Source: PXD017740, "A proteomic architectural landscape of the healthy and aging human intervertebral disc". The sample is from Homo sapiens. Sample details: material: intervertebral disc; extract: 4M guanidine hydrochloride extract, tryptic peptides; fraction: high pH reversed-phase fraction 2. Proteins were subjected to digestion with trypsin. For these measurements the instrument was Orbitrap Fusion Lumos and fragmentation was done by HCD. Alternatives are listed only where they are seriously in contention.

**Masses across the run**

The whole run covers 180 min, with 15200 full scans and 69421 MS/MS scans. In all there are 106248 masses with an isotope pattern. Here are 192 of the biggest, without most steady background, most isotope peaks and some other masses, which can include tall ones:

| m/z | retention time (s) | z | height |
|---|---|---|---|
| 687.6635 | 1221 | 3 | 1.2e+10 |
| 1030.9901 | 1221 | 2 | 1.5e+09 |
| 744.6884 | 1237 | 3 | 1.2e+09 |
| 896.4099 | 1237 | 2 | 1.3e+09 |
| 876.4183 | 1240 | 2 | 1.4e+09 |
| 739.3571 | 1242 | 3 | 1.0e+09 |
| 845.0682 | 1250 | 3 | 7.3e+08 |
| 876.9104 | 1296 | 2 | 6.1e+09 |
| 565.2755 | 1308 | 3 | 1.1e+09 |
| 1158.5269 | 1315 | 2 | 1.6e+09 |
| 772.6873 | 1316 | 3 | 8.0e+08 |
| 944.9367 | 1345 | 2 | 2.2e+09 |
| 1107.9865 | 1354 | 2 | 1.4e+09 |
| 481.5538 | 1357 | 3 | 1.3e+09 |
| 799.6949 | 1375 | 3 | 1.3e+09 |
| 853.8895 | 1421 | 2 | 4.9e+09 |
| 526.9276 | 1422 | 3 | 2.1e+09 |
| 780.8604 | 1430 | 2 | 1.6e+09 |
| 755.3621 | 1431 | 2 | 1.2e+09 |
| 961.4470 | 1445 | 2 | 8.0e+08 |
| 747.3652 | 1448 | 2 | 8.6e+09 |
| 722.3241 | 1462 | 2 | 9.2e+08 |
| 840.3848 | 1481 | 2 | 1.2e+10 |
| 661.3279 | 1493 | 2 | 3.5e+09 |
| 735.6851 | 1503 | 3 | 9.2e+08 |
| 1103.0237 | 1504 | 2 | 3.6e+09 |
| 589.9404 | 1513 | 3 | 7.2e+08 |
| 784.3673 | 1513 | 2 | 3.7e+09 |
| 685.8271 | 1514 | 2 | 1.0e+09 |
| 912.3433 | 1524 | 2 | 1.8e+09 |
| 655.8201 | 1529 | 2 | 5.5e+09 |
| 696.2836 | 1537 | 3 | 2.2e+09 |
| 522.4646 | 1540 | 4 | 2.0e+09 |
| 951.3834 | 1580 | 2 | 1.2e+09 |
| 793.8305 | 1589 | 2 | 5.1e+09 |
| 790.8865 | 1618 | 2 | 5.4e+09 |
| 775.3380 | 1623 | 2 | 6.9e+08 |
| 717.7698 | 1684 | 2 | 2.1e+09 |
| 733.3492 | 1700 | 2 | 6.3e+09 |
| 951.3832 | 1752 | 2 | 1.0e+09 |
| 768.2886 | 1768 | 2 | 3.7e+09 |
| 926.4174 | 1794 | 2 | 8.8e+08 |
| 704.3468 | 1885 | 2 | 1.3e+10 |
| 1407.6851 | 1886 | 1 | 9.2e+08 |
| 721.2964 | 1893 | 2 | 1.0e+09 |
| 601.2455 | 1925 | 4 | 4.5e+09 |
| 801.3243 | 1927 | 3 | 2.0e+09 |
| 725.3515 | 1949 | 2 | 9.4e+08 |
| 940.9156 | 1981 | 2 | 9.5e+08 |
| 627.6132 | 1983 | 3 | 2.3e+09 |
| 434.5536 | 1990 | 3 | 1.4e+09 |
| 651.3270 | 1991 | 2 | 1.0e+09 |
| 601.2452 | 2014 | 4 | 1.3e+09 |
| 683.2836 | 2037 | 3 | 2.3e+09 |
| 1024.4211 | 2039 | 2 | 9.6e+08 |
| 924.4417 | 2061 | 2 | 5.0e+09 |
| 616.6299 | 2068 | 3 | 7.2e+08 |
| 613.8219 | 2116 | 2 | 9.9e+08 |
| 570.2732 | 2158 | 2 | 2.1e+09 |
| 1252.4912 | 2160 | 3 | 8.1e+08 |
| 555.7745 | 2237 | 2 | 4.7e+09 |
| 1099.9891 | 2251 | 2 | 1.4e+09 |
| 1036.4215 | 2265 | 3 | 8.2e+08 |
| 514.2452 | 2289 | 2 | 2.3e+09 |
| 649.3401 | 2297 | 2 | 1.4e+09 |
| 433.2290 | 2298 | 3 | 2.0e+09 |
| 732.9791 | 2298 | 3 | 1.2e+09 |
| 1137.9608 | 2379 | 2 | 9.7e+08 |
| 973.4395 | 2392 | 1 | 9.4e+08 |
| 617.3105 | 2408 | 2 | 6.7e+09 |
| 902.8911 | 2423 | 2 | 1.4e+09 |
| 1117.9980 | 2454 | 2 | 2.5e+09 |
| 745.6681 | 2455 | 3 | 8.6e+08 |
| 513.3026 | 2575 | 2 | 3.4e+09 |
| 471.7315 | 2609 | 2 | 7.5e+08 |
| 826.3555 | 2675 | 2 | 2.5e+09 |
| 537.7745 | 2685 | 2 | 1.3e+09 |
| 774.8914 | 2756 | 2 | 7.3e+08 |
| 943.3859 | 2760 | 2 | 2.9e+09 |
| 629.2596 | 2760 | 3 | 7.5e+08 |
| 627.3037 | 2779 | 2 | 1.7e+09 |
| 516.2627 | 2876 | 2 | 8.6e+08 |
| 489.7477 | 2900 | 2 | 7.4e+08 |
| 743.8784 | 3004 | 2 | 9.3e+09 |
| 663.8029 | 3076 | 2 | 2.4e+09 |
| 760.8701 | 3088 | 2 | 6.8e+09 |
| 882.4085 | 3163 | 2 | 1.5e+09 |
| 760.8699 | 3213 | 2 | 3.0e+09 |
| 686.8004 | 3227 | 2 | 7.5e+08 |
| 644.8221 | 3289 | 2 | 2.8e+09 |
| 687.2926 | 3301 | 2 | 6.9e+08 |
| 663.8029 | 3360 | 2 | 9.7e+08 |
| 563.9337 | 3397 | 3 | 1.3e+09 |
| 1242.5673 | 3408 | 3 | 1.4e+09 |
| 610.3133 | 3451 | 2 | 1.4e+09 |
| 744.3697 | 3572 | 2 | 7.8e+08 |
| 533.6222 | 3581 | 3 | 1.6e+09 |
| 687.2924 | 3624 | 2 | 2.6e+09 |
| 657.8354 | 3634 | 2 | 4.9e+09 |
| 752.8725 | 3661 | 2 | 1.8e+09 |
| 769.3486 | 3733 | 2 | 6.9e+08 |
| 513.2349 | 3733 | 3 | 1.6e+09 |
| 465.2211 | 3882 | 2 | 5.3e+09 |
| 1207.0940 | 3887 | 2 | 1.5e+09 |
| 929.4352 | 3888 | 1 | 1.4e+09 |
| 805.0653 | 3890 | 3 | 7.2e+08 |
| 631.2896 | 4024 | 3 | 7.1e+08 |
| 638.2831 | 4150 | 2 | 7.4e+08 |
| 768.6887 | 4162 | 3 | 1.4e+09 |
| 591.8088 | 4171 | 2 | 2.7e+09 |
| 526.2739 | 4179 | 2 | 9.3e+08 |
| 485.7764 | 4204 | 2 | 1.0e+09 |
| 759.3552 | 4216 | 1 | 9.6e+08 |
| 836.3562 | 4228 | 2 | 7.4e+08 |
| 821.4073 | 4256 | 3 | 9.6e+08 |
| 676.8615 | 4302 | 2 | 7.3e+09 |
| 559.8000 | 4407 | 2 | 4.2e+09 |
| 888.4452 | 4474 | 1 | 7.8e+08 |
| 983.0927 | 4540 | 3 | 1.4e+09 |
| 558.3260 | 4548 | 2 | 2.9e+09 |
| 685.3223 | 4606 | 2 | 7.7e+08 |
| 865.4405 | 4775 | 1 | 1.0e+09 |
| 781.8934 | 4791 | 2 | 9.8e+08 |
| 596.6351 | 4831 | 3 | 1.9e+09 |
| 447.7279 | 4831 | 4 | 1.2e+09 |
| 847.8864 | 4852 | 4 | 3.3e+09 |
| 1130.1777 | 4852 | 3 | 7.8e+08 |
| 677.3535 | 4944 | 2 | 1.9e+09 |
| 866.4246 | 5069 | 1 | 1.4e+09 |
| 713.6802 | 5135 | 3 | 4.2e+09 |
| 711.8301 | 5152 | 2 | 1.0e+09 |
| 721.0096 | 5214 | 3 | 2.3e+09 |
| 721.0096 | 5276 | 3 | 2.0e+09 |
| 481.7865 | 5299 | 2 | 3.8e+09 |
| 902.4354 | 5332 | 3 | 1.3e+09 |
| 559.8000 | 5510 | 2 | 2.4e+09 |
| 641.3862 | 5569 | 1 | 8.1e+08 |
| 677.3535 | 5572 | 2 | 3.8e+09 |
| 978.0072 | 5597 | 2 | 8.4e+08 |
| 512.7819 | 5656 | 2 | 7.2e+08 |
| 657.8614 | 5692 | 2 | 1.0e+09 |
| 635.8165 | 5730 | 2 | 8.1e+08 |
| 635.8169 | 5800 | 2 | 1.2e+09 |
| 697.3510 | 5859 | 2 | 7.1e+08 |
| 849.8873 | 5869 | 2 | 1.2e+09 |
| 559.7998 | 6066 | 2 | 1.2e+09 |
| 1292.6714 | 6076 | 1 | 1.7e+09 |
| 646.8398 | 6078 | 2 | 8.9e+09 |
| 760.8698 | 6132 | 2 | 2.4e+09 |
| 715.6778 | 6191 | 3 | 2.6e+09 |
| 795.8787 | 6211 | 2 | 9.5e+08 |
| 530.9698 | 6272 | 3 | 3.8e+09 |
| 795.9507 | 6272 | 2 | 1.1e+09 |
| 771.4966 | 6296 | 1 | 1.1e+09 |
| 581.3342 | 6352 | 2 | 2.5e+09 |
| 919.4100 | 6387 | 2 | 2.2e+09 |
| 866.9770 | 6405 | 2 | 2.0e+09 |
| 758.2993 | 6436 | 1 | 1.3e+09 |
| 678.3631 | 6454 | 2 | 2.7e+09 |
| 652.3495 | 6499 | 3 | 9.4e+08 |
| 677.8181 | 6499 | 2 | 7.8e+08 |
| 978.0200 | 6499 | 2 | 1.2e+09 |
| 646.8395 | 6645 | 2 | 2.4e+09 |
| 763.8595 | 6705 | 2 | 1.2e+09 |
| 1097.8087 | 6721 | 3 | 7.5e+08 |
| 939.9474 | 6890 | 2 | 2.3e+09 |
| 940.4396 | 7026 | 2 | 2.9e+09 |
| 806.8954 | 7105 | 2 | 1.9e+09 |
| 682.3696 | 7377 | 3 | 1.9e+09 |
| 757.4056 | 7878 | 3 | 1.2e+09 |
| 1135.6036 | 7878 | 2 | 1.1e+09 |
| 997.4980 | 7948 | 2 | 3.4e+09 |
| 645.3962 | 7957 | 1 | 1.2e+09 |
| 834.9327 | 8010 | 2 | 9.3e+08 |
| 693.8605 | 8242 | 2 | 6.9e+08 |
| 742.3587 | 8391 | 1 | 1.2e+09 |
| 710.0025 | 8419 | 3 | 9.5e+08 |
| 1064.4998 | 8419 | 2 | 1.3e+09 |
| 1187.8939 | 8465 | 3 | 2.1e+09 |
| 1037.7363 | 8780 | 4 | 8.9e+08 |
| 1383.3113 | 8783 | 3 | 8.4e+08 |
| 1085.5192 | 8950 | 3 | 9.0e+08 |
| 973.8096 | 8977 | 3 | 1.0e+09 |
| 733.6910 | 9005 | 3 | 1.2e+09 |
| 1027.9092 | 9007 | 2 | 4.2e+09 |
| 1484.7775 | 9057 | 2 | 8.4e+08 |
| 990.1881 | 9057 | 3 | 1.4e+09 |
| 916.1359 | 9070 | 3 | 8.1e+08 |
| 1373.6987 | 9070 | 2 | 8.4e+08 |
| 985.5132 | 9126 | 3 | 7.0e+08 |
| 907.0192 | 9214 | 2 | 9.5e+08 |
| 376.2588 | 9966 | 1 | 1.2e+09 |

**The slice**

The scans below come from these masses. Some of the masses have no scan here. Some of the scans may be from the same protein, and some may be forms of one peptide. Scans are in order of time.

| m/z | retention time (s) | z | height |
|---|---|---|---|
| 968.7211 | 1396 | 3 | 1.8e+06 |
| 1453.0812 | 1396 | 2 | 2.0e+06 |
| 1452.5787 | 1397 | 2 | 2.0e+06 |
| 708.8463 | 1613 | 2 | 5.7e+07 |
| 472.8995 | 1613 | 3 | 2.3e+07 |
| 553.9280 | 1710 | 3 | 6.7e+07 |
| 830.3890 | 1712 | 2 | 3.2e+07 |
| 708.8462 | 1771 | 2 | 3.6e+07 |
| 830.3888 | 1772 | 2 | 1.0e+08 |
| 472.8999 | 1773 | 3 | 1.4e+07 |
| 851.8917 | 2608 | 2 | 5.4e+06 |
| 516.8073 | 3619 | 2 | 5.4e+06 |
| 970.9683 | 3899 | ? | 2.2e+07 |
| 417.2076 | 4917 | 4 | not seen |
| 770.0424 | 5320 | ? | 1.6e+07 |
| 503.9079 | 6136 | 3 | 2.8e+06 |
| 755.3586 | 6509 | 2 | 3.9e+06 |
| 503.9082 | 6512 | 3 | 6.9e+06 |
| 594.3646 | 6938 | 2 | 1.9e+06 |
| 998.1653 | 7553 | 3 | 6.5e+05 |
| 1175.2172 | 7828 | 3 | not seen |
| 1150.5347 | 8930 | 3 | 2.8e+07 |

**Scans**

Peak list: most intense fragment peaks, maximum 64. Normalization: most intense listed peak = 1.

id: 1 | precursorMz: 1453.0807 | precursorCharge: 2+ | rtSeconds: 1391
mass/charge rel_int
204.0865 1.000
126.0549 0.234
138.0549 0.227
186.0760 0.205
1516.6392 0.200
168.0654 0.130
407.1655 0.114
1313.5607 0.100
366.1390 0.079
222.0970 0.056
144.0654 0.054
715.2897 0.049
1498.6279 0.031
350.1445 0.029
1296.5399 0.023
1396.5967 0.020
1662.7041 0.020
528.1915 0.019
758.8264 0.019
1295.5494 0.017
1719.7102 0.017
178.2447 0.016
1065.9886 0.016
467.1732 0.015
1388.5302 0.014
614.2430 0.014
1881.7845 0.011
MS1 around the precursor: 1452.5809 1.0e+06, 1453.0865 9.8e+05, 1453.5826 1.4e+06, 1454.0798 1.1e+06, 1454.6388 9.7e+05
Rank 1: EAGQNVTFC(cam)C(cam)K carrying about 1591 Da of N-glycan of unsettled composition, taking the precursor as the M+1 isotope peak [90%]
Protein: Cartilage intermediate layer protein 2 (CILP2, Q8IUL8)
Ion assignments:
y3: 467.1732
y4: 614.2430
y5: 715.2897
HexNAc fragment: 138.0549
HexNAc fragment: 144.0654
HexNAc-2H2O: 168.0654
HexNAc-H2O: 186.0760
HexNAc: 204.0865
HexHexNAc: 366.1390
Hex2HexNAc: 528.1915
Y1++: 758.8264
Y0: 1313.5607
Y1: 1516.6392
Y1+Fuc: 1662.7041
Y2: 1719.7102
Y3: 1881.7845

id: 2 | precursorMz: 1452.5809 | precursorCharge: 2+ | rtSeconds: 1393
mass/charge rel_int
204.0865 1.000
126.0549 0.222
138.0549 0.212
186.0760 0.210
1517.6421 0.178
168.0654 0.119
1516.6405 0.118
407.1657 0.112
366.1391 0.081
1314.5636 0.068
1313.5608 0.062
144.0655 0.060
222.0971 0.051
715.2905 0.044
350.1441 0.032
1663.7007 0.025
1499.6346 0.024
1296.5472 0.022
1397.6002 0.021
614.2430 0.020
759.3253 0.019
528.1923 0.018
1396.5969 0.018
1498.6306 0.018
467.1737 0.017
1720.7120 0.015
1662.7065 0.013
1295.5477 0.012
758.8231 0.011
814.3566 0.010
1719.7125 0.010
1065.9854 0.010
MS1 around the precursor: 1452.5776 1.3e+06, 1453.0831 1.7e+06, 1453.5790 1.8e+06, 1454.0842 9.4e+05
Rank 1: EAGQNVTFC(cam)C(cam)K, glycosylated (about 1591 Da of glycan, composition uncertain) [90%]
Protein: Cartilage intermediate layer protein 2 (CILP2, Q8IUL8)
Ion assignments:
y3: 467.1737
y4: 614.2430
y5: 715.2905
y6: 814.3566
HexNAc fragment: 138.0549
HexNAc fragment: 144.0655
HexNAc-2H2O: 168.0654
HexNAc-H2O: 186.0760
HexNAc: 204.0865
HexHexNAc: 366.1391
Hex2HexNAc: 528.1923
Y1++: 758.8231
Y0: 1313.5608
Y1: 1516.6405
Y1+Fuc: 1662.7065
Y2: 1719.7125
Y1++ 13C: 759.3253
Y0 13C: 1314.5636
Y1 13C: 1517.6421
Y1+Fuc 13C: 1663.7007
Y2 13C: 1720.7120

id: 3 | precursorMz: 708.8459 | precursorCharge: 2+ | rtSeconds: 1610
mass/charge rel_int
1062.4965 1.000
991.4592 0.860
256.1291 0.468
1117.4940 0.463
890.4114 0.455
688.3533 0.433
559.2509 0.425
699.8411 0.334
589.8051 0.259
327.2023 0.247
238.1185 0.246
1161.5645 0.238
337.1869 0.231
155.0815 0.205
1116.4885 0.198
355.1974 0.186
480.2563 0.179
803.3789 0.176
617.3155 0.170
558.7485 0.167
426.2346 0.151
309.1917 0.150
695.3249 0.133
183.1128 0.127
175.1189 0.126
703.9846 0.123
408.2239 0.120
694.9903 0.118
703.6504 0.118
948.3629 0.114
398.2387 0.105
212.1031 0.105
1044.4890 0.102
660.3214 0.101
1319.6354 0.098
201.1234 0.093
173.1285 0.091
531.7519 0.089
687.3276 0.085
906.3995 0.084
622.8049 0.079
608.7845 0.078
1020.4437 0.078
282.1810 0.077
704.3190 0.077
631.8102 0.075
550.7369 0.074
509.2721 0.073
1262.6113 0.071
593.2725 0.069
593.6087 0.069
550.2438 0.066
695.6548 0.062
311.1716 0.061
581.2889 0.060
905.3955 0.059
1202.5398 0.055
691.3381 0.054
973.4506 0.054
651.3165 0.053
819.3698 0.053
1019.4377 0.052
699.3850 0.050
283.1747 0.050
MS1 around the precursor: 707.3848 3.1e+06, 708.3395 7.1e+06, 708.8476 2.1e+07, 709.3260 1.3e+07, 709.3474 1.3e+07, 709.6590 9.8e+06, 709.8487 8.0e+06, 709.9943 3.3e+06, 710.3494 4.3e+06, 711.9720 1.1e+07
Rank 1: PGTVATSDAHGTFR [99%]
Protein: Cartilage intermediate layer protein 2 (CILP2, Q8IUL8)
Ion assignments:
y1: 175.1189
y4: 480.2563
y5: 617.3155
y6: 688.3533
y7: 803.3789
y8: 890.4114
y9: 991.4592
y10: 1062.4965
y10++: 531.7519
y11: 1161.5645
y11++: 581.2889
y12: 1262.6113
y12++: 631.8102
y13: 1319.6354
y13++: 660.3214
b2: 155.0815
b3: 256.1291
b4: 355.1974
b5: 426.2346
y9-H2O: 973.4506
y10-H2O: 1044.4890
y12-H2O++: 622.8049
y13-H2O++: 651.3165
b3-H2O: 238.1185
b4-H2O: 337.1869
b5-H2O: 408.2239
b6-H2O: 509.2721
a4: 327.2023
a5: 398.2387
precursor-H2O++: 699.8411
TV-CO internal: 173.1285
TV-H2O internal: 183.1128
TV internal: 201.1234

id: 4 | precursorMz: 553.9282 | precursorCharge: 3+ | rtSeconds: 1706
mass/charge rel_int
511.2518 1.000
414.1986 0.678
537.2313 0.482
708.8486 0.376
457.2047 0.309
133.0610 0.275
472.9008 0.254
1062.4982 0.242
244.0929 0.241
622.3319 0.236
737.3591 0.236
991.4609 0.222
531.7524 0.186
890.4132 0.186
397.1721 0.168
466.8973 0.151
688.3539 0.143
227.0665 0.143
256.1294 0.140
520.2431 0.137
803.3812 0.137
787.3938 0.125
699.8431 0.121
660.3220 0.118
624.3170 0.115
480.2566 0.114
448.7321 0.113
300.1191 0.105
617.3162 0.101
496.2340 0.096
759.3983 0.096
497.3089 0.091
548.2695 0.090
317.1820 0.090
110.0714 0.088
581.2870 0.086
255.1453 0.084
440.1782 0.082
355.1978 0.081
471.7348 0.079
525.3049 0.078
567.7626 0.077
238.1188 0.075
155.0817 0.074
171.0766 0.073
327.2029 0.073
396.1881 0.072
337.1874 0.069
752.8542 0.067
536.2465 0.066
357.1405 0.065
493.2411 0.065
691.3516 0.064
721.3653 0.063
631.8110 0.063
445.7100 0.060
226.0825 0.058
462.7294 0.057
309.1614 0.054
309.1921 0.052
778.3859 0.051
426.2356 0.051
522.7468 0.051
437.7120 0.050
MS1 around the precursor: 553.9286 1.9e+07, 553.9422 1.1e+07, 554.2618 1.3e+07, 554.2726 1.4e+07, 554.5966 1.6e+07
Relative to scan 3, the neutral mass is about 243.09 Da heavier. Shared peaks include that scan's y7, y8, y9, y10, y10++, y11++, y12++ and y13++.
Rank 1: DQPGTVATSDAHGTFR [99%]
Protein: Cartilage intermediate layer protein 2 (CILP2, Q8IUL8)
Ion assignments:
y4: 480.2566
y5: 617.3162
y5++: 309.1614
y6: 688.3539
y7: 803.3812
y8: 890.4132
y8++: 445.7100
y9: 991.4609
y9++: 496.2340
y10: 1062.4982
y10++: 531.7524
y11++: 581.2870
y12++: 631.8110
y13++: 660.3220
y14++: 708.8486
y14+++: 472.9008
b2: 244.0929
y10-H2O++: 522.7468
y14-H2O++: 699.8431
b2-H2O: 226.0825
b2-NH3: 227.0665
PGT-H2O internal: 238.1188
PGT internal: 256.1294
PGTV internal: 355.1978
PGTVA internal: 426.2356
immonium H: 110.0714

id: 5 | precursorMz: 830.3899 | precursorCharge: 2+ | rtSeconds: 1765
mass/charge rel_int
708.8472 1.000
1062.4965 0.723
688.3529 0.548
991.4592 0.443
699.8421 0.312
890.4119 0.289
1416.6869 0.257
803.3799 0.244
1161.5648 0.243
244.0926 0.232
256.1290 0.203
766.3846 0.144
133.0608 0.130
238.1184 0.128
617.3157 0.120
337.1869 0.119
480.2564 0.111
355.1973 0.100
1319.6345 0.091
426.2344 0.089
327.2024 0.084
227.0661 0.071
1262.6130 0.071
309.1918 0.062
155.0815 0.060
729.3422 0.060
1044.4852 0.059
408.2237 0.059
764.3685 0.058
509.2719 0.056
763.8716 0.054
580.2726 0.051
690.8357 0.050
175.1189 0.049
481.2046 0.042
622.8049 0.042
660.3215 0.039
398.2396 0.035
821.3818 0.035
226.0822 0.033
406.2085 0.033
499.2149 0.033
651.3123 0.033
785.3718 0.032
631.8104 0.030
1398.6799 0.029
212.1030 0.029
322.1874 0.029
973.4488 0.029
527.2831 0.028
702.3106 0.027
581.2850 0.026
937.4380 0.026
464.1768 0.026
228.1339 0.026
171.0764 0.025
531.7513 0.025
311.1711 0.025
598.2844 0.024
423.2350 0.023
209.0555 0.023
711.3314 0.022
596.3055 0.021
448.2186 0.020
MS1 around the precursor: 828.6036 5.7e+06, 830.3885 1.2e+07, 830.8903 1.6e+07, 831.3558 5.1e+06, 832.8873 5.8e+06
The same neutral mass as scan 4, in a different charge state. The peaks in common include that scan's y8, y9, y10, y10++, y11++, y12++, y13++ and y14++.
Rank 1: DQPGTVATSDAHGTFR [99%]
Protein: Cartilage intermediate layer protein 2 (CILP2, Q8IUL8)
Ion assignments:
y1: 175.1189
y2: 322.1874
y3: 423.2350
y4: 480.2564
y5: 617.3157
y6: 688.3529
y7: 803.3799
y8: 890.4119
y9: 991.4592
y10: 1062.4965
y10++: 531.7513
y11: 1161.5648
y11++: 581.2850
y12: 1262.6130
y12++: 631.8104
y13: 1319.6345
y13++: 660.3215
y14: 1416.6869
y14++: 708.8472
b2: 244.0926
b5: 499.2149
b6: 598.2844
y3-NH3: 406.2085
y7-H2O: 785.3718
y9-H2O: 973.4488
y10-H2O: 1044.4852
y12-H2O++: 622.8049
y14-H2O: 1398.6799
y14-H2O++: 699.8421
y15-H2O++: 763.8716
y15-NH3++: 764.3685
b2-H2O: 226.0822
b2-NH3: 227.0661
b5-H2O: 481.2046
b6-H2O: 580.2726
b7-H2O: 651.3123
precursor-H2O++: 821.3818
PG internal: 155.0815
PGT-H2O internal: 238.1184
PGT internal: 256.1290
PGTV internal: 355.1973
PGTVA internal: 426.2344
PGTVAT internal: 527.2831

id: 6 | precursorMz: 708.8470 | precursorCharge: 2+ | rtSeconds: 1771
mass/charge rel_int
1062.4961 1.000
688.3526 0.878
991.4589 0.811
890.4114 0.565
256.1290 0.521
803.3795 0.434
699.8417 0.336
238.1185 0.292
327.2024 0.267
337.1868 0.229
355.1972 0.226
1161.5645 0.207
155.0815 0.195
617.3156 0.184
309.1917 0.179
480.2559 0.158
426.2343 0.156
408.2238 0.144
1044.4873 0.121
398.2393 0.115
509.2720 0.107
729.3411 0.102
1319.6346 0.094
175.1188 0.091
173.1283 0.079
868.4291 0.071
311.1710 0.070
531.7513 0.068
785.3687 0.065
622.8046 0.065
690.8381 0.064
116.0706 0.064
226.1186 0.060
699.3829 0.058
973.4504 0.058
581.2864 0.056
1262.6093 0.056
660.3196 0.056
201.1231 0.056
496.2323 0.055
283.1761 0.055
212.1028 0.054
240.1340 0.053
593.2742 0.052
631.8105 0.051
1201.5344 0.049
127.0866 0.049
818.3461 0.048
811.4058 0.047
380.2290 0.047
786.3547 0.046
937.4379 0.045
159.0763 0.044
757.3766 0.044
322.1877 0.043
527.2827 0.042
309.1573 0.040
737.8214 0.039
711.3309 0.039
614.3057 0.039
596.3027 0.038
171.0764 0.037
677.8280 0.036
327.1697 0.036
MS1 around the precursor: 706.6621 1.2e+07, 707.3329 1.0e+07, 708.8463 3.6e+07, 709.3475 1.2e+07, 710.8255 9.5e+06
Same precursor as scan 3, but 3 min later. The peaks in common include that scan's y10, y10++, y11, y11++, y12, y12++, y13 and y13++.
Rank 1: PGTVATSDAHGTFR [99%]
Protein: Cartilage intermediate layer protein 2 (CILP2, Q8IUL8)
Ion assignments:
y1: 175.1188
y2: 322.1877
y4: 480.2559
y5: 617.3156
y6: 688.3526
y7: 803.3795
y8: 890.4114
y9: 991.4589
y9++: 496.2323
y10: 1062.4961
y10++: 531.7513
y11: 1161.5645
y11++: 581.2864
y12: 1262.6093
y12++: 631.8105
y13: 1319.6346
y13++: 660.3196
b2: 155.0815
b3: 256.1290
b4: 355.1972
b5: 426.2343
b6: 527.2827
b8: 729.3411
b10: 937.4379
y7-H2O: 785.3687
y7-NH3: 786.3547
y9-H2O: 973.4504
y10-H2O: 1044.4873
y12-H2O++: 622.8046
b3-H2O: 238.1185
b4-H2O: 337.1868
b5-H2O: 408.2238
b6-H2O: 509.2720
b7-H2O: 596.3027
b8-H2O: 711.3309
a2: 127.0866
a4: 327.2024
a5: 398.2393
precursor-H2O++: 699.8417
GT internal: 159.0763
TV-CO internal: 173.1283
TV internal: 201.1231

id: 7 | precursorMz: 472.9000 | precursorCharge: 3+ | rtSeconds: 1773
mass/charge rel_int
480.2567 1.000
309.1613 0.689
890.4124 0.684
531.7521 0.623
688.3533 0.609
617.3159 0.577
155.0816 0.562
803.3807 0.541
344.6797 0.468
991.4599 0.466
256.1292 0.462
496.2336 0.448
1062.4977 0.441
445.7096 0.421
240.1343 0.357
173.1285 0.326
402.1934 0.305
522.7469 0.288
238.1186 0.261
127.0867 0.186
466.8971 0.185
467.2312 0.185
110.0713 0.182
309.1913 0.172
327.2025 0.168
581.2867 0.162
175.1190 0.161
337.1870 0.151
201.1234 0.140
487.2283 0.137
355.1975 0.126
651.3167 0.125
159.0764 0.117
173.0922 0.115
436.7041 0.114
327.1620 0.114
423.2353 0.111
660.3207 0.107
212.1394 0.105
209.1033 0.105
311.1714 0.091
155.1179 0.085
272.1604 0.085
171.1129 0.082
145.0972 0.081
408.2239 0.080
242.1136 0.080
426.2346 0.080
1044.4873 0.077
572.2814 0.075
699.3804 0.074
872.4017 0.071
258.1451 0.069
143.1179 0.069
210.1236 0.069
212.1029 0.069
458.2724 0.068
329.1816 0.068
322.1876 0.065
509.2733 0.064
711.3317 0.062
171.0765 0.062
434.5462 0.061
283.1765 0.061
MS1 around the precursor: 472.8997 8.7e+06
Same neutral mass as scan 3, in a different charge state, but 3 min later. Recurring here: that scan's y6, y7, y8, y9, y10, y10++, y11++ and y13++.
Rank 1: PGTVATSDAHGTFR [99%]
Protein: Cartilage intermediate layer protein 2 (CILP2, Q8IUL8)
Ion assignments:
y1: 175.1190
y2: 322.1876
y3: 423.2353
y4: 480.2567
y5: 617.3159
y5++: 309.1613
y6: 688.3533
y6++: 344.6797
y7: 803.3807
y7++: 402.1934
y8: 890.4124
y8++: 445.7096
y9: 991.4599
y9++: 496.2336
y10: 1062.4977
y10++: 531.7521
y11++: 581.2867
y13++: 660.3207
b2: 155.0816
b3: 256.1292
b4: 355.1975
b5: 426.2346
y8-H2O: 872.4017
y8-H2O++: 436.7041
y9-H2O++: 487.2283
y10-H2O: 1044.4873
y10-H2O++: 522.7469
y11-H2O++: 572.2814
y13-H2O++: 651.3167
b3-H2O: 238.1186
b4-H2O: 337.1870
b5-H2O: 408.2239
b6-H2O: 509.2733
b8-H2O: 711.3317
a2: 127.0867
a4: 327.2025
precursor-H2O+++: 466.8971
VA-CO internal: 143.1179
AT-CO internal: 145.0972
GT internal: 159.0764
VA internal: 171.1129
AT internal: 173.0922
TV-CO internal: 173.1285
TV internal: 201.1234
AH internal: 209.1033
GTV-H2O internal: 240.1343
GTV internal: 258.1451
TVA internal: 272.1604
GTVA internal: 329.1816
immonium H: 110.0713
precursor-H2O+++ 13C: 467.2312

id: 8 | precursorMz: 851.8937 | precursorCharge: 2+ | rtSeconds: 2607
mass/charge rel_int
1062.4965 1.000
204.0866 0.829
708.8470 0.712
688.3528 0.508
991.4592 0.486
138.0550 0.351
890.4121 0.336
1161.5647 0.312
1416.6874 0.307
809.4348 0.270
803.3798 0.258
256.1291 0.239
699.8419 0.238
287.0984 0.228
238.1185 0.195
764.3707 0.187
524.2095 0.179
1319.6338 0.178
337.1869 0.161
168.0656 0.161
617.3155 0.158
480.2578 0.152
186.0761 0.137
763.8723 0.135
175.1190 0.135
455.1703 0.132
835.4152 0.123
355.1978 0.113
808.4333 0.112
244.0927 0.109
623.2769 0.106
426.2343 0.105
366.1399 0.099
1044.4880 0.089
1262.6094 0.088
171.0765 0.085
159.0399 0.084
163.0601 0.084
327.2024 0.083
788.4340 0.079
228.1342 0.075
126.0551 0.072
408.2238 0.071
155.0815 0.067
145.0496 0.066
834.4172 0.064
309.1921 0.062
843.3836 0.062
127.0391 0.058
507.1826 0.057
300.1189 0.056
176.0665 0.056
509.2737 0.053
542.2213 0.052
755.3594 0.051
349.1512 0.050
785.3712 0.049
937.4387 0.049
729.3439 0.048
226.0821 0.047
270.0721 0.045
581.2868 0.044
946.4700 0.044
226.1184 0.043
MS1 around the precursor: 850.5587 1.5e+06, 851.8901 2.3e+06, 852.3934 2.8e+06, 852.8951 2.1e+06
Compared with scan 5, the neutral mass is about 43.01 Da heavier. The peaks in common include that scan's y9, y10, y11, y11++, y12, y13, y14 and y14++. Shifted by that mass: scan 5's b2 to 287.0984, b5 to 542.2213.
Rank 1: (carb)-DQPGTVATSDAHGTFR [85%]
Protein: Cartilage intermediate layer protein 2 (CILP2, Q8IUL8)
Ion assignments:
y1: 175.1190
y4: 480.2578
y5: 617.3155
y6: 688.3528
y7: 803.3798
y8: 890.4121
y9: 991.4592
y10: 1062.4965
y11: 1161.5647
y11++: 581.2868
y12: 1262.6094
y13: 1319.6338
y14: 1416.6874
y14++: 708.8470
b1: 159.0399
b2: 287.0984
b5: 542.2213
y7-H2O: 785.3712
y10-H2O: 1044.4880
y14-H2O++: 699.8419
y15-H2O++: 763.8723
b2-NH3: 270.0721
b3-H2O: 366.1399
b5-H2O: 524.2095
b6-H2O: 623.2769
precursor-NH3++: 843.3836
PG internal: 155.0815
QP internal: 226.1184
PGT-H2O internal: 238.1185
PGT internal: 256.1291
PGTV internal: 355.1978
PGTVA internal: 426.2343
y15-H2O++ 13C: 764.3707

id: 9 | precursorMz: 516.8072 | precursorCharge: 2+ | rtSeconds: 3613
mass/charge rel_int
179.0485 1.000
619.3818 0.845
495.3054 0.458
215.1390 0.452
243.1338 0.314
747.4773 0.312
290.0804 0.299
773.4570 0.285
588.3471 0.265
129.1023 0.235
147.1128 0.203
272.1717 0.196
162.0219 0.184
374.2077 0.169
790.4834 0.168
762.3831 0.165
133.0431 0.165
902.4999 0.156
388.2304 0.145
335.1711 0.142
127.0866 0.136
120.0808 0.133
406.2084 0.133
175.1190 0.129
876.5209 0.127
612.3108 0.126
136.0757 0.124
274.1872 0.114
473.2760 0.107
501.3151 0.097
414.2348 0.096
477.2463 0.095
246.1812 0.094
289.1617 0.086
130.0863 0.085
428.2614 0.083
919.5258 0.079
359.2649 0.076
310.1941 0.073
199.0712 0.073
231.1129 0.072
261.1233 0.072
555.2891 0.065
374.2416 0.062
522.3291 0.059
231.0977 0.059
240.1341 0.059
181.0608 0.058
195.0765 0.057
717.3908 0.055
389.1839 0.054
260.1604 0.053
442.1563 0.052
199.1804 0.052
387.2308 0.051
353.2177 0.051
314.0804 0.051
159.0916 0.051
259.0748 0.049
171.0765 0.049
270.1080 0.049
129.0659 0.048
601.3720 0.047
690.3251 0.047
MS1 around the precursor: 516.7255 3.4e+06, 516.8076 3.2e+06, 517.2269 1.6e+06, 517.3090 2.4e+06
Rank 1: LEK(carb)PYLVK [85%]
Protein: Cartilage intermediate layer protein 2 (CILP2, Q8IUL8)
Ion assignments:
y1: 147.1128
y2: 246.1812
y3: 359.2649
y4: 522.3291
y5: 619.3818
y5++: 310.1941
y6: 790.4834
y7: 919.5258
b2: 243.1338
b3: 414.2348
y1-H2O: 129.1023
y1-NH3: 130.0863
y6-NH3: 773.4570
y6-NH3++: 387.2308
y7-NH3: 902.4999
a2: 215.1390
PYL internal: 374.2077
PYLV internal: 473.2760
immonium Y: 136.0757

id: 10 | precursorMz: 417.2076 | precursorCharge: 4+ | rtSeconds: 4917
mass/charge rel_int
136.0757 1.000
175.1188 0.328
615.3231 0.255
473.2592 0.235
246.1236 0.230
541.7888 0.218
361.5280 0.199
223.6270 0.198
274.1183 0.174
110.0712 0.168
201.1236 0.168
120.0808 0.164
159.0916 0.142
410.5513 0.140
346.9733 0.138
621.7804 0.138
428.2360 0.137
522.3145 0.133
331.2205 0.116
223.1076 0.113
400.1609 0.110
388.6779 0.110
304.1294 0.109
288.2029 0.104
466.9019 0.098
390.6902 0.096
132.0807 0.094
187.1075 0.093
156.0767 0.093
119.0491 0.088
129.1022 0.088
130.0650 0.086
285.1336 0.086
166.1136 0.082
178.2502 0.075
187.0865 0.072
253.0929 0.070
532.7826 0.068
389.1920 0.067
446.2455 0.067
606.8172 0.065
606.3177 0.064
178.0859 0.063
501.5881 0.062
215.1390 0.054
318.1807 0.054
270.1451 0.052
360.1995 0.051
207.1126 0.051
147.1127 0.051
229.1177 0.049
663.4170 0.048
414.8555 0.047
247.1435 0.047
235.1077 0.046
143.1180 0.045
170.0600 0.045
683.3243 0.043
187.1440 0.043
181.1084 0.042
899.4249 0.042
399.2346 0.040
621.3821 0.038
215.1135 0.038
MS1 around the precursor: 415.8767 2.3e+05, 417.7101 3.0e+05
Rank 1: YSWFHN(deam)GTLLDRR [90%]
Protein: Cartilage intermediate layer protein 2 (CILP2, Q8IUL8)
Ion assignments:
y1: 175.1188
y2: 331.2205
y2++: 166.1136
y3: 446.2455
y3++: 223.6270
y8++: 473.2592
y9++: 541.7888
y9+++: 361.5280
y10++: 615.3231
y10+++: 410.5513
y12+++: 501.5881
y3-H2O: 428.2360
y3-NH3++: 215.1135
y9-H2O++: 532.7826
y10-H2O++: 606.3177
a2: 223.1076
TL-CO internal: 187.1440
LD-CO internal: 201.1236
TL internal: 215.1390
LD internal: 229.1177
SW-CO internal: 246.1236
HN(deam) internal: 253.0929
SW internal: 274.1183
FH internal: 285.1336
FHN(deam) internal: 400.1609
immonium H: 110.0712
immonium F: 120.0808
immonium Y: 136.0757
immonium W: 159.0916
y10-H2O++ 13C: 606.8172

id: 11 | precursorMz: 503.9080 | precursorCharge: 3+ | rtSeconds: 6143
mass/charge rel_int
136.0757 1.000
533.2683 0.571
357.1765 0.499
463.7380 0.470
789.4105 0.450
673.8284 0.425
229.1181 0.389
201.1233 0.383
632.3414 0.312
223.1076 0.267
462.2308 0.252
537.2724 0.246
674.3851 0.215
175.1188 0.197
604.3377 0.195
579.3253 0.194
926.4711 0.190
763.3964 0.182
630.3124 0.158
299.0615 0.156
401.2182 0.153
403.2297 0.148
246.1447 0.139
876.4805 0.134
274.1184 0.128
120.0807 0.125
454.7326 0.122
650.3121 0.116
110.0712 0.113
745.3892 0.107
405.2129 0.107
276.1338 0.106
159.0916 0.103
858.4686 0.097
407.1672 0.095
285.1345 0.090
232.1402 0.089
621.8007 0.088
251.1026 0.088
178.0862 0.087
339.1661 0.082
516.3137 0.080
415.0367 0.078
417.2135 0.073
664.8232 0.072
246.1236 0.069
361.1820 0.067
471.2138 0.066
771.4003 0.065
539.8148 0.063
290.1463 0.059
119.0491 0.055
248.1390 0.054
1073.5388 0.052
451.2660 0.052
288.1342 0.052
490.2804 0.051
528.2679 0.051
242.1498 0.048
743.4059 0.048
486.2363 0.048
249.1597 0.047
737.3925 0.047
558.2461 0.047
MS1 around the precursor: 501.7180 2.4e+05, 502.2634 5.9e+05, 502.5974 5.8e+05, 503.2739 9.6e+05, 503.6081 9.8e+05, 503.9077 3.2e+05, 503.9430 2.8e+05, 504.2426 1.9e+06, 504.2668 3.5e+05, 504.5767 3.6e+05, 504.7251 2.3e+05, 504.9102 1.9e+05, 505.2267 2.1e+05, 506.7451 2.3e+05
Compared with scan 10, this peptide measures about 156.10 Da lighter. The peaks in common include scan 10's y1. Moved by the same mass, divided by the ion's charge: that scan's y3 to 290.1463 (y2 here), y9++ to 463.7380 (y8++ here), y10++ to 537.2724 (y9++ here).
Rank 1: YSWFHN(deam)GTLLDR [99%]
Protein: Cartilage intermediate layer protein 2 (CILP2, Q8IUL8)
Ion assignments:
y1: 175.1188
y2: 290.1463
y3: 403.2297
y4: 516.3137
y6: 674.3851
y7: 789.4105
y8: 926.4711
y8++: 463.7380
y9: 1073.5388
y9++: 537.2724
y10++: 630.3124
y11++: 673.8284
b2: 251.1026
y7-H2O: 771.4003
y8-H2O++: 454.7326
y9-H2O++: 528.2679
y10-NH3++: 621.8007
y11-H2O++: 664.8232
a2: 223.1076
LD-CO internal: 201.1233
LD internal: 229.1181
SW-CO internal: 246.1236
SW internal: 274.1184
FH internal: 285.1345
WFH internal: 471.2138
SWFH internal: 558.2461
immonium H: 110.0712
immonium F: 120.0807
immonium Y: 136.0757
immonium W: 159.0916

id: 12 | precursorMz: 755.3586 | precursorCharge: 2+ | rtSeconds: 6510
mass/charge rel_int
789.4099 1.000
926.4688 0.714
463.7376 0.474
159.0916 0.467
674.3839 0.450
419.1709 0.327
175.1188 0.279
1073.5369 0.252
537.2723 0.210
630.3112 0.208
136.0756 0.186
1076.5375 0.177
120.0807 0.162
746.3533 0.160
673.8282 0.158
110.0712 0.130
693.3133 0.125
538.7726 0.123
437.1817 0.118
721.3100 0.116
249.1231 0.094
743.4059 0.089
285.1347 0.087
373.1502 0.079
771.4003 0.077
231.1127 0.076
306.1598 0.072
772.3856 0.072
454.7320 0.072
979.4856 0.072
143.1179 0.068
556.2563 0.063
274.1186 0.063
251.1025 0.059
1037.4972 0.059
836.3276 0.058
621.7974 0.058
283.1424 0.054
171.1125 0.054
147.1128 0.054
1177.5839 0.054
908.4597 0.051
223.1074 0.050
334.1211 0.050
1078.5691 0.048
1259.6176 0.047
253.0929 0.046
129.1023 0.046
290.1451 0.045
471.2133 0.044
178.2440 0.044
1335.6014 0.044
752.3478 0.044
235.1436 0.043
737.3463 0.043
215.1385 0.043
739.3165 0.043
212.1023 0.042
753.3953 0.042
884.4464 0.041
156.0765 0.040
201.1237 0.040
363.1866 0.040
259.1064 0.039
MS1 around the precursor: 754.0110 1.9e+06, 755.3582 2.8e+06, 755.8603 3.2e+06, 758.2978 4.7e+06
Same neutral mass as scan 11, in a different charge state, but 6 min later. Shared peaks include scan 11's y6, y7, y8, y8++, y9, y9++, y10++ and y11++.
Rank 1: YSWFHN(deam)GTLLDR [99%]
Protein: Cartilage intermediate layer protein 2 (CILP2, Q8IUL8)
Ion assignments:
y1: 175.1188
y2: 290.1451
y6: 674.3839
y7: 789.4099
y8: 926.4688
y8++: 463.7376
y9: 1073.5369
y9++: 537.2723
y10: 1259.6176
y10++: 630.3112
y11++: 673.8282
b2: 251.1025
b3: 437.1817
b5: 721.3100
b11: 1335.6014
y7-H2O: 771.4003
y7-NH3: 772.3856
y8-H2O: 908.4597
y8-H2O++: 454.7320
y10-NH3++: 621.7974
b3-H2O: 419.1709
a2: 223.1074
a5: 693.3133
precursor-H2O++: 746.3533
TL internal: 215.1385
HN(deam) internal: 253.0929
SW internal: 274.1186
FH internal: 285.1347
WFH internal: 471.2133
immonium H: 110.0712
immonium F: 120.0807
immonium Y: 136.0756
immonium W: 159.0916

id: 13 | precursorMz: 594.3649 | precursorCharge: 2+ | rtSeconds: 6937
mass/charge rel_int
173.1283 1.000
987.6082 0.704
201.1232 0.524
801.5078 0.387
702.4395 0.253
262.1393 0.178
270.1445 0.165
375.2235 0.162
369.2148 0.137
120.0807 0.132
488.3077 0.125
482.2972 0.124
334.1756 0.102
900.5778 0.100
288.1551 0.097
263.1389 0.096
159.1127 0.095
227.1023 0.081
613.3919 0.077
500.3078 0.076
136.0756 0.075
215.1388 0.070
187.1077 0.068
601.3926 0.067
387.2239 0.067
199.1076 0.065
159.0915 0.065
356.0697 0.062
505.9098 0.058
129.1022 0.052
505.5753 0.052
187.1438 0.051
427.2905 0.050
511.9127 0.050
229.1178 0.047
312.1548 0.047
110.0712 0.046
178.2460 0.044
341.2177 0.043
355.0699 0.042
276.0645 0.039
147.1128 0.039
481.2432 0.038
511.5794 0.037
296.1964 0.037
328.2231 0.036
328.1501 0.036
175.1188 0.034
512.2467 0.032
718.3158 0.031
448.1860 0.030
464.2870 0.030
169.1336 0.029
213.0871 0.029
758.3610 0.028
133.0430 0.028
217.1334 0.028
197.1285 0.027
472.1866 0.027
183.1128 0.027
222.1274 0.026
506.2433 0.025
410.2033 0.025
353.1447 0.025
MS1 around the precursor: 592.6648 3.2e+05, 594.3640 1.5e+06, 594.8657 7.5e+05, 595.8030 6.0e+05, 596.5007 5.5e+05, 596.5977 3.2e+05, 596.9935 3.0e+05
Rank 1: SISVVTIILDK [99%]
Protein: Cartilage intermediate layer protein 2 (CILP2, Q8IUL8)
Ion assignments:
y1: 147.1128
y2: 262.1393
y3: 375.2235
y4: 488.3077
y5: 601.3926
y6: 702.4395
y7: 801.5078
y8: 900.5778
y9: 987.6082
b2: 201.1232
b3: 288.1551
b4: 387.2239
y1-H2O: 129.1022
b2-H2O: 183.1128
b3-H2O: 270.1445
b4-H2O: 369.2148
a2: 173.1283
SV-CO internal: 159.1127
SV internal: 187.1077
TI-CO internal: 187.1438
TI-H2O internal: 197.1285
TI internal: 215.1388
LD internal: 229.1178
TII internal: 328.2231
VTII internal: 427.2905

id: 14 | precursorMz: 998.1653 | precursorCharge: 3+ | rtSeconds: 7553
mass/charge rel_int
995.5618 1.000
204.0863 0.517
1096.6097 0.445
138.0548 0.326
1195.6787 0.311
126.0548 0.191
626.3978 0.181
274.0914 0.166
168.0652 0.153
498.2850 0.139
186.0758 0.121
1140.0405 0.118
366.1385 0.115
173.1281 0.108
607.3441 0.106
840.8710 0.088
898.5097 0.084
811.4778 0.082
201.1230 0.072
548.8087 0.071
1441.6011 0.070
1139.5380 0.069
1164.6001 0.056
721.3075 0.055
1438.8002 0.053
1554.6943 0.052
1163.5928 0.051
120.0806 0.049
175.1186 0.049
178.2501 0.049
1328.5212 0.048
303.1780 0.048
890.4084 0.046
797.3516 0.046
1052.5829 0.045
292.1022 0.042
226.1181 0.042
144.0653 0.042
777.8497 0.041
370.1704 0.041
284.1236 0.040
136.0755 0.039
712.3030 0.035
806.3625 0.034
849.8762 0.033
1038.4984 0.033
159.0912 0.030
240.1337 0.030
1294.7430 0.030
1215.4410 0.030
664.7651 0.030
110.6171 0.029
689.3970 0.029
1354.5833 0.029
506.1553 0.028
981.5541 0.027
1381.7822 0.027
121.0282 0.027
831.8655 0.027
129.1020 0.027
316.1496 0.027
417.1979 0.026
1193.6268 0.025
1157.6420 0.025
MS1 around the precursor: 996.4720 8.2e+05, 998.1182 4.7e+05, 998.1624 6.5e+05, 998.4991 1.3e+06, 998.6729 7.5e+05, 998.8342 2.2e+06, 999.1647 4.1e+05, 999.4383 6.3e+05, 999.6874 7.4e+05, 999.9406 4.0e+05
Rank 1: SLDTC(cam)EC(cam)PDHILLGSVVTPSGQPLLGAR [99%]
Protein: Cartilage intermediate layer protein 2 (CILP2, Q8IUL8)
Ion assignments:
y1: 175.1186
y3: 303.1780
y6: 626.3978
y8: 811.4778
y9: 898.5097
y10: 995.5618
y10++: 498.2850
y11: 1096.6097
y11++: 548.8087
y12: 1195.6787
y13: 1294.7430
y14: 1381.7822
y15: 1438.8002
b2: 201.1230
b3: 316.1496
b4: 417.1979
b10: 1215.4410
b11: 1328.5212
b11++: 664.7651
b12: 1441.6011
b12++: 721.3075
b13: 1554.6943
b13++: 777.8497
b14++: 806.3625
b15++: 849.8762
b12-H2O++: 712.3030
b14-H2O++: 797.3516
b15-H2O++: 840.8710
b16-H2O++: 890.4084
a2: 173.1281
QP internal: 226.1181
PSGQ internal: 370.1704
DTC(cam)E internal: 506.1553
PDHILL internal: 689.3970

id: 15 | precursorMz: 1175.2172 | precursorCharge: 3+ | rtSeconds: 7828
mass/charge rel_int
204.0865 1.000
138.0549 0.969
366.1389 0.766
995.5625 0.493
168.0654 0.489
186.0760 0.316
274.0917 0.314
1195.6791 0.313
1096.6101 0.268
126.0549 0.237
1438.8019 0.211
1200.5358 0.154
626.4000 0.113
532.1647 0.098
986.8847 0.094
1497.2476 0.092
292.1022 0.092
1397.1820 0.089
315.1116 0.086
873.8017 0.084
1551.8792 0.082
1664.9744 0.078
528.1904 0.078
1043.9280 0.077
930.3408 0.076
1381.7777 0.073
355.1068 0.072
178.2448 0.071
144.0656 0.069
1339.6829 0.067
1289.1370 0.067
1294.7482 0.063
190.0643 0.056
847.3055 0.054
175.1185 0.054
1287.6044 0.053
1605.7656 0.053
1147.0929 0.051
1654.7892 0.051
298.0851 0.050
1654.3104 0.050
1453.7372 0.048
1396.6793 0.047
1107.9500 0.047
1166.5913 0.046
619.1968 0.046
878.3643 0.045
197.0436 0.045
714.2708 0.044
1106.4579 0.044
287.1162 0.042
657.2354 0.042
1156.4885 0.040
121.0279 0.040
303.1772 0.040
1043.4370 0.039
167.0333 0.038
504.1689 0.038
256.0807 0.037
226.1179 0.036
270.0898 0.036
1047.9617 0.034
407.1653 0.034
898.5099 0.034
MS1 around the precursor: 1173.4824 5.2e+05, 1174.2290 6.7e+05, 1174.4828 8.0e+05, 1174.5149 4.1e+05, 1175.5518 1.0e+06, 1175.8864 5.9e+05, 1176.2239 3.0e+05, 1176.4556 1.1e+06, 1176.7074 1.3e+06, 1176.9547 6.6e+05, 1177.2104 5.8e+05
Compared with scan 14, this peptide measures about 531.16 Da heavier. The peaks in common include scan 14's y6, y9, y10, y11, y12, y13, y14 and y15. Shifted by that mass, divided by the ion's charge: scan 14's b3 to 847.3055 (b7 here), b11++ to 930.3408 (b15++ here), b12++ to 986.8847 (b16++ here), b13++ to 1043.4370 (b17++ here).
Rank 1: (cam)-C(cam)PGC(cam)SLDTC(cam)EC(cam)PDHILLGSVVTPSGQPLLGAR [60%]
Protein: Cartilage intermediate layer protein 2 (CILP2, Q8IUL8), if the peptide is right
Ion assignments:
y1: 175.1185
y3: 303.1772
y6: 626.4000
y9: 898.5099
y10: 995.5625
y11: 1096.6101
y12: 1195.6791
y13: 1294.7482
y14: 1381.7777
y15: 1438.8019
y16: 1551.8792
y17: 1664.9744
y26++: 1396.6793
b2: 315.1116
b4: 532.1647
b5: 619.1968
b7: 847.3055
b14++: 873.8017
b15++: 930.3408
b16++: 986.8847
b17++: 1043.4370
b6-H2O: 714.2708
b19-H2O++: 1106.4579
a1: 190.0643
a2: 287.1162
a4: 504.1689
y26++ 13C: 1397.1820

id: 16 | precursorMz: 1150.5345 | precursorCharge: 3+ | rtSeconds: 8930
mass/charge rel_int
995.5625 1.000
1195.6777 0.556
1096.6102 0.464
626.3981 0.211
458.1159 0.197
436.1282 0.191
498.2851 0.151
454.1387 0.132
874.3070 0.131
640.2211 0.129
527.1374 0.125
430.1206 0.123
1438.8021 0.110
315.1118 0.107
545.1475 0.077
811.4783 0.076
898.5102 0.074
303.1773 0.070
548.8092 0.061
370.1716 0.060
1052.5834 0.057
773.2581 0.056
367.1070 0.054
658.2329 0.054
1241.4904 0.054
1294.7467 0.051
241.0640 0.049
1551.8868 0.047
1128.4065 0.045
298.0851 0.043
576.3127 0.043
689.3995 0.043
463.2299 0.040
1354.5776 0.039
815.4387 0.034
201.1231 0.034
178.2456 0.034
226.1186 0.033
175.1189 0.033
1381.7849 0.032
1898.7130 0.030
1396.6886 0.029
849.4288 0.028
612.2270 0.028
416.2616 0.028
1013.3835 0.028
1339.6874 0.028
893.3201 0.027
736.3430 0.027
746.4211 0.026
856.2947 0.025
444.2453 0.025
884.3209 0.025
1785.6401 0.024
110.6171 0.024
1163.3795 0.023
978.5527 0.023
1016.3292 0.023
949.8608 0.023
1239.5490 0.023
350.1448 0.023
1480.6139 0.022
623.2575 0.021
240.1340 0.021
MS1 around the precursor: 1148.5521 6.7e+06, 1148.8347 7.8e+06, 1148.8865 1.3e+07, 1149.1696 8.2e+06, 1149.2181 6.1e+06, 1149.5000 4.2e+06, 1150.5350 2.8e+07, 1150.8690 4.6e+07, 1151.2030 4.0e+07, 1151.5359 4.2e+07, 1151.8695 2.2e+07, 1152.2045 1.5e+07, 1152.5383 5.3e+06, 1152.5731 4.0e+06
Relative to scan 14, this peptide measures about 457.11 Da heavier. The peaks in common include that scan's y10, y10++, y11, y11++, y12, y13, y14 and y15. Moved by the same mass, divided by the ion's charge: scan 14's b2 to 658.2329 (b6 here), b3 to 773.2581 (b7 here), b4 to 874.3070 (b8 here), b11 to 1785.6401 (b15 here), b11++ to 893.3201 (b15++ here).
Rank 1: C(pyrocam)PGC(cam)SLDTC(cam)EC(cam)PDHILLGSVVTPSGQPLLGAR [75%]
Protein: Cartilage intermediate layer protein 2 (CILP2, Q8IUL8), if the peptide is right
Ion assignments:
y1: 175.1189
y3: 303.1773
y4: 416.2616
y6: 626.3981
y8: 811.4783
y9: 898.5102
y10: 995.5625
y10++: 498.2851
y11: 1096.6102
y11++: 548.8092
y12: 1195.6777
y13: 1294.7467
y14: 1381.7849
y15: 1438.8021
y16: 1551.8868
y26++: 1396.6886
b2: 241.0640
b3: 298.0851
b4: 458.1159
b5: 545.1475
b6: 658.2329
b7: 773.2581
b8: 874.3070
b10: 1163.3795
b15: 1785.6401
b15++: 893.3201
b16: 1898.7130
b16++: 949.8608
b5-H2O: 527.1374
b6-H2O: 640.2211
b8-H2O: 856.2947
b9-H2O: 1016.3292
b15-H2O++: 884.3209
a4: 430.1206
SL internal: 201.1231
QP internal: 226.1186
PGC(cam) internal: 315.1118
PDH internal: 350.1448
PSGQ internal: 370.1716
PDHI internal: 463.2299
PDHIL internal: 576.3127
PDHILL internal: 689.3995

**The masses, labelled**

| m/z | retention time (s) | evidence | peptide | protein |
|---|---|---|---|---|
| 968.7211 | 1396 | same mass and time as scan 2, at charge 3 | EAGQNVTFC(cam)C(cam)K, glycosylated (about 1591 Da of glycan, composition uncertain) | CILP2 |
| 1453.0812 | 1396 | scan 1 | EAGQNVTFC(cam)C(cam)K with an N-glycan of about 1591 Da, composition not settled, taking the precursor as the M+1 isotope peak | CILP2 |
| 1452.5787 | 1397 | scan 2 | EAGQNVTFC(cam)C(cam)K with an N-glycan of about 1591 Da, composition not settled | CILP2 |
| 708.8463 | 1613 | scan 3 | PGTVATSDAHGTFR | CILP2 |
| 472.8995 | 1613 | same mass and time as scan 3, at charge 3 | PGTVATSDAHGTFR | CILP2 |
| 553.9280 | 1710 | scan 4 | DQPGTVATSDAHGTFR | CILP2 |
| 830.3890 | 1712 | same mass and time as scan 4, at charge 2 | DQPGTVATSDAHGTFR | CILP2 |
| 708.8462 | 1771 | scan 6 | PGTVATSDAHGTFR | CILP2 |
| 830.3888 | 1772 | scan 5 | DQPGTVATSDAHGTFR | CILP2 |
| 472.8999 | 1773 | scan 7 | PGTVATSDAHGTFR | CILP2 |
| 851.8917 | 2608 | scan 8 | (carb)-DQPGTVATSDAHGTFR | CILP2 |
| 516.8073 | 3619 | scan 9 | LEK(carb)PYLVK | CILP2 |
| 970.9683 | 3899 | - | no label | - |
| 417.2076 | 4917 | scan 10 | YSWFHN(deam)GTLLDRR | CILP2 |
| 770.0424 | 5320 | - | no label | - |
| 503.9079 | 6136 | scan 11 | YSWFHN(deam)GTLLDR | CILP2 |
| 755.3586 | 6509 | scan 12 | YSWFHN(deam)GTLLDR | CILP2 |
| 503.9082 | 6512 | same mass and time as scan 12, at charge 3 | YSWFHN(deam)GTLLDR | CILP2 |
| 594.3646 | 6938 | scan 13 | SISVVTIILDK | CILP2 |
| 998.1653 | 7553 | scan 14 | SLDTC(cam)EC(cam)PDHILLGSVVTPSGQPLLGAR | CILP2 |
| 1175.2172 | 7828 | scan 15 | (cam)-C(cam)PGC(cam)SLDTC(cam)EC(cam)PDHILLGSVVTPSGQPLLGAR (uncertain) | CILP2, if the peptide is right |
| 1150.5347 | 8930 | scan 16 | C(pyrocam)PGC(cam)SLDTC(cam)EC(cam)PDHILLGSVVTPSGQPLLGAR (uncertain) | CILP2, if the peptide is right |

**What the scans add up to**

- Scans 1, 2, 3, 4, 5, 6, 7, 8, 9, 10, 11, 12, 13 and 14: 8 peptides of Cartilage intermediate layer protein 2 (CILP2, Q8IUL8). These scans cover residues 200-227, 232-247, 278-296, 304-314 and 324-336 of its 1156 residues. Scans 15 and 16 may belong here too.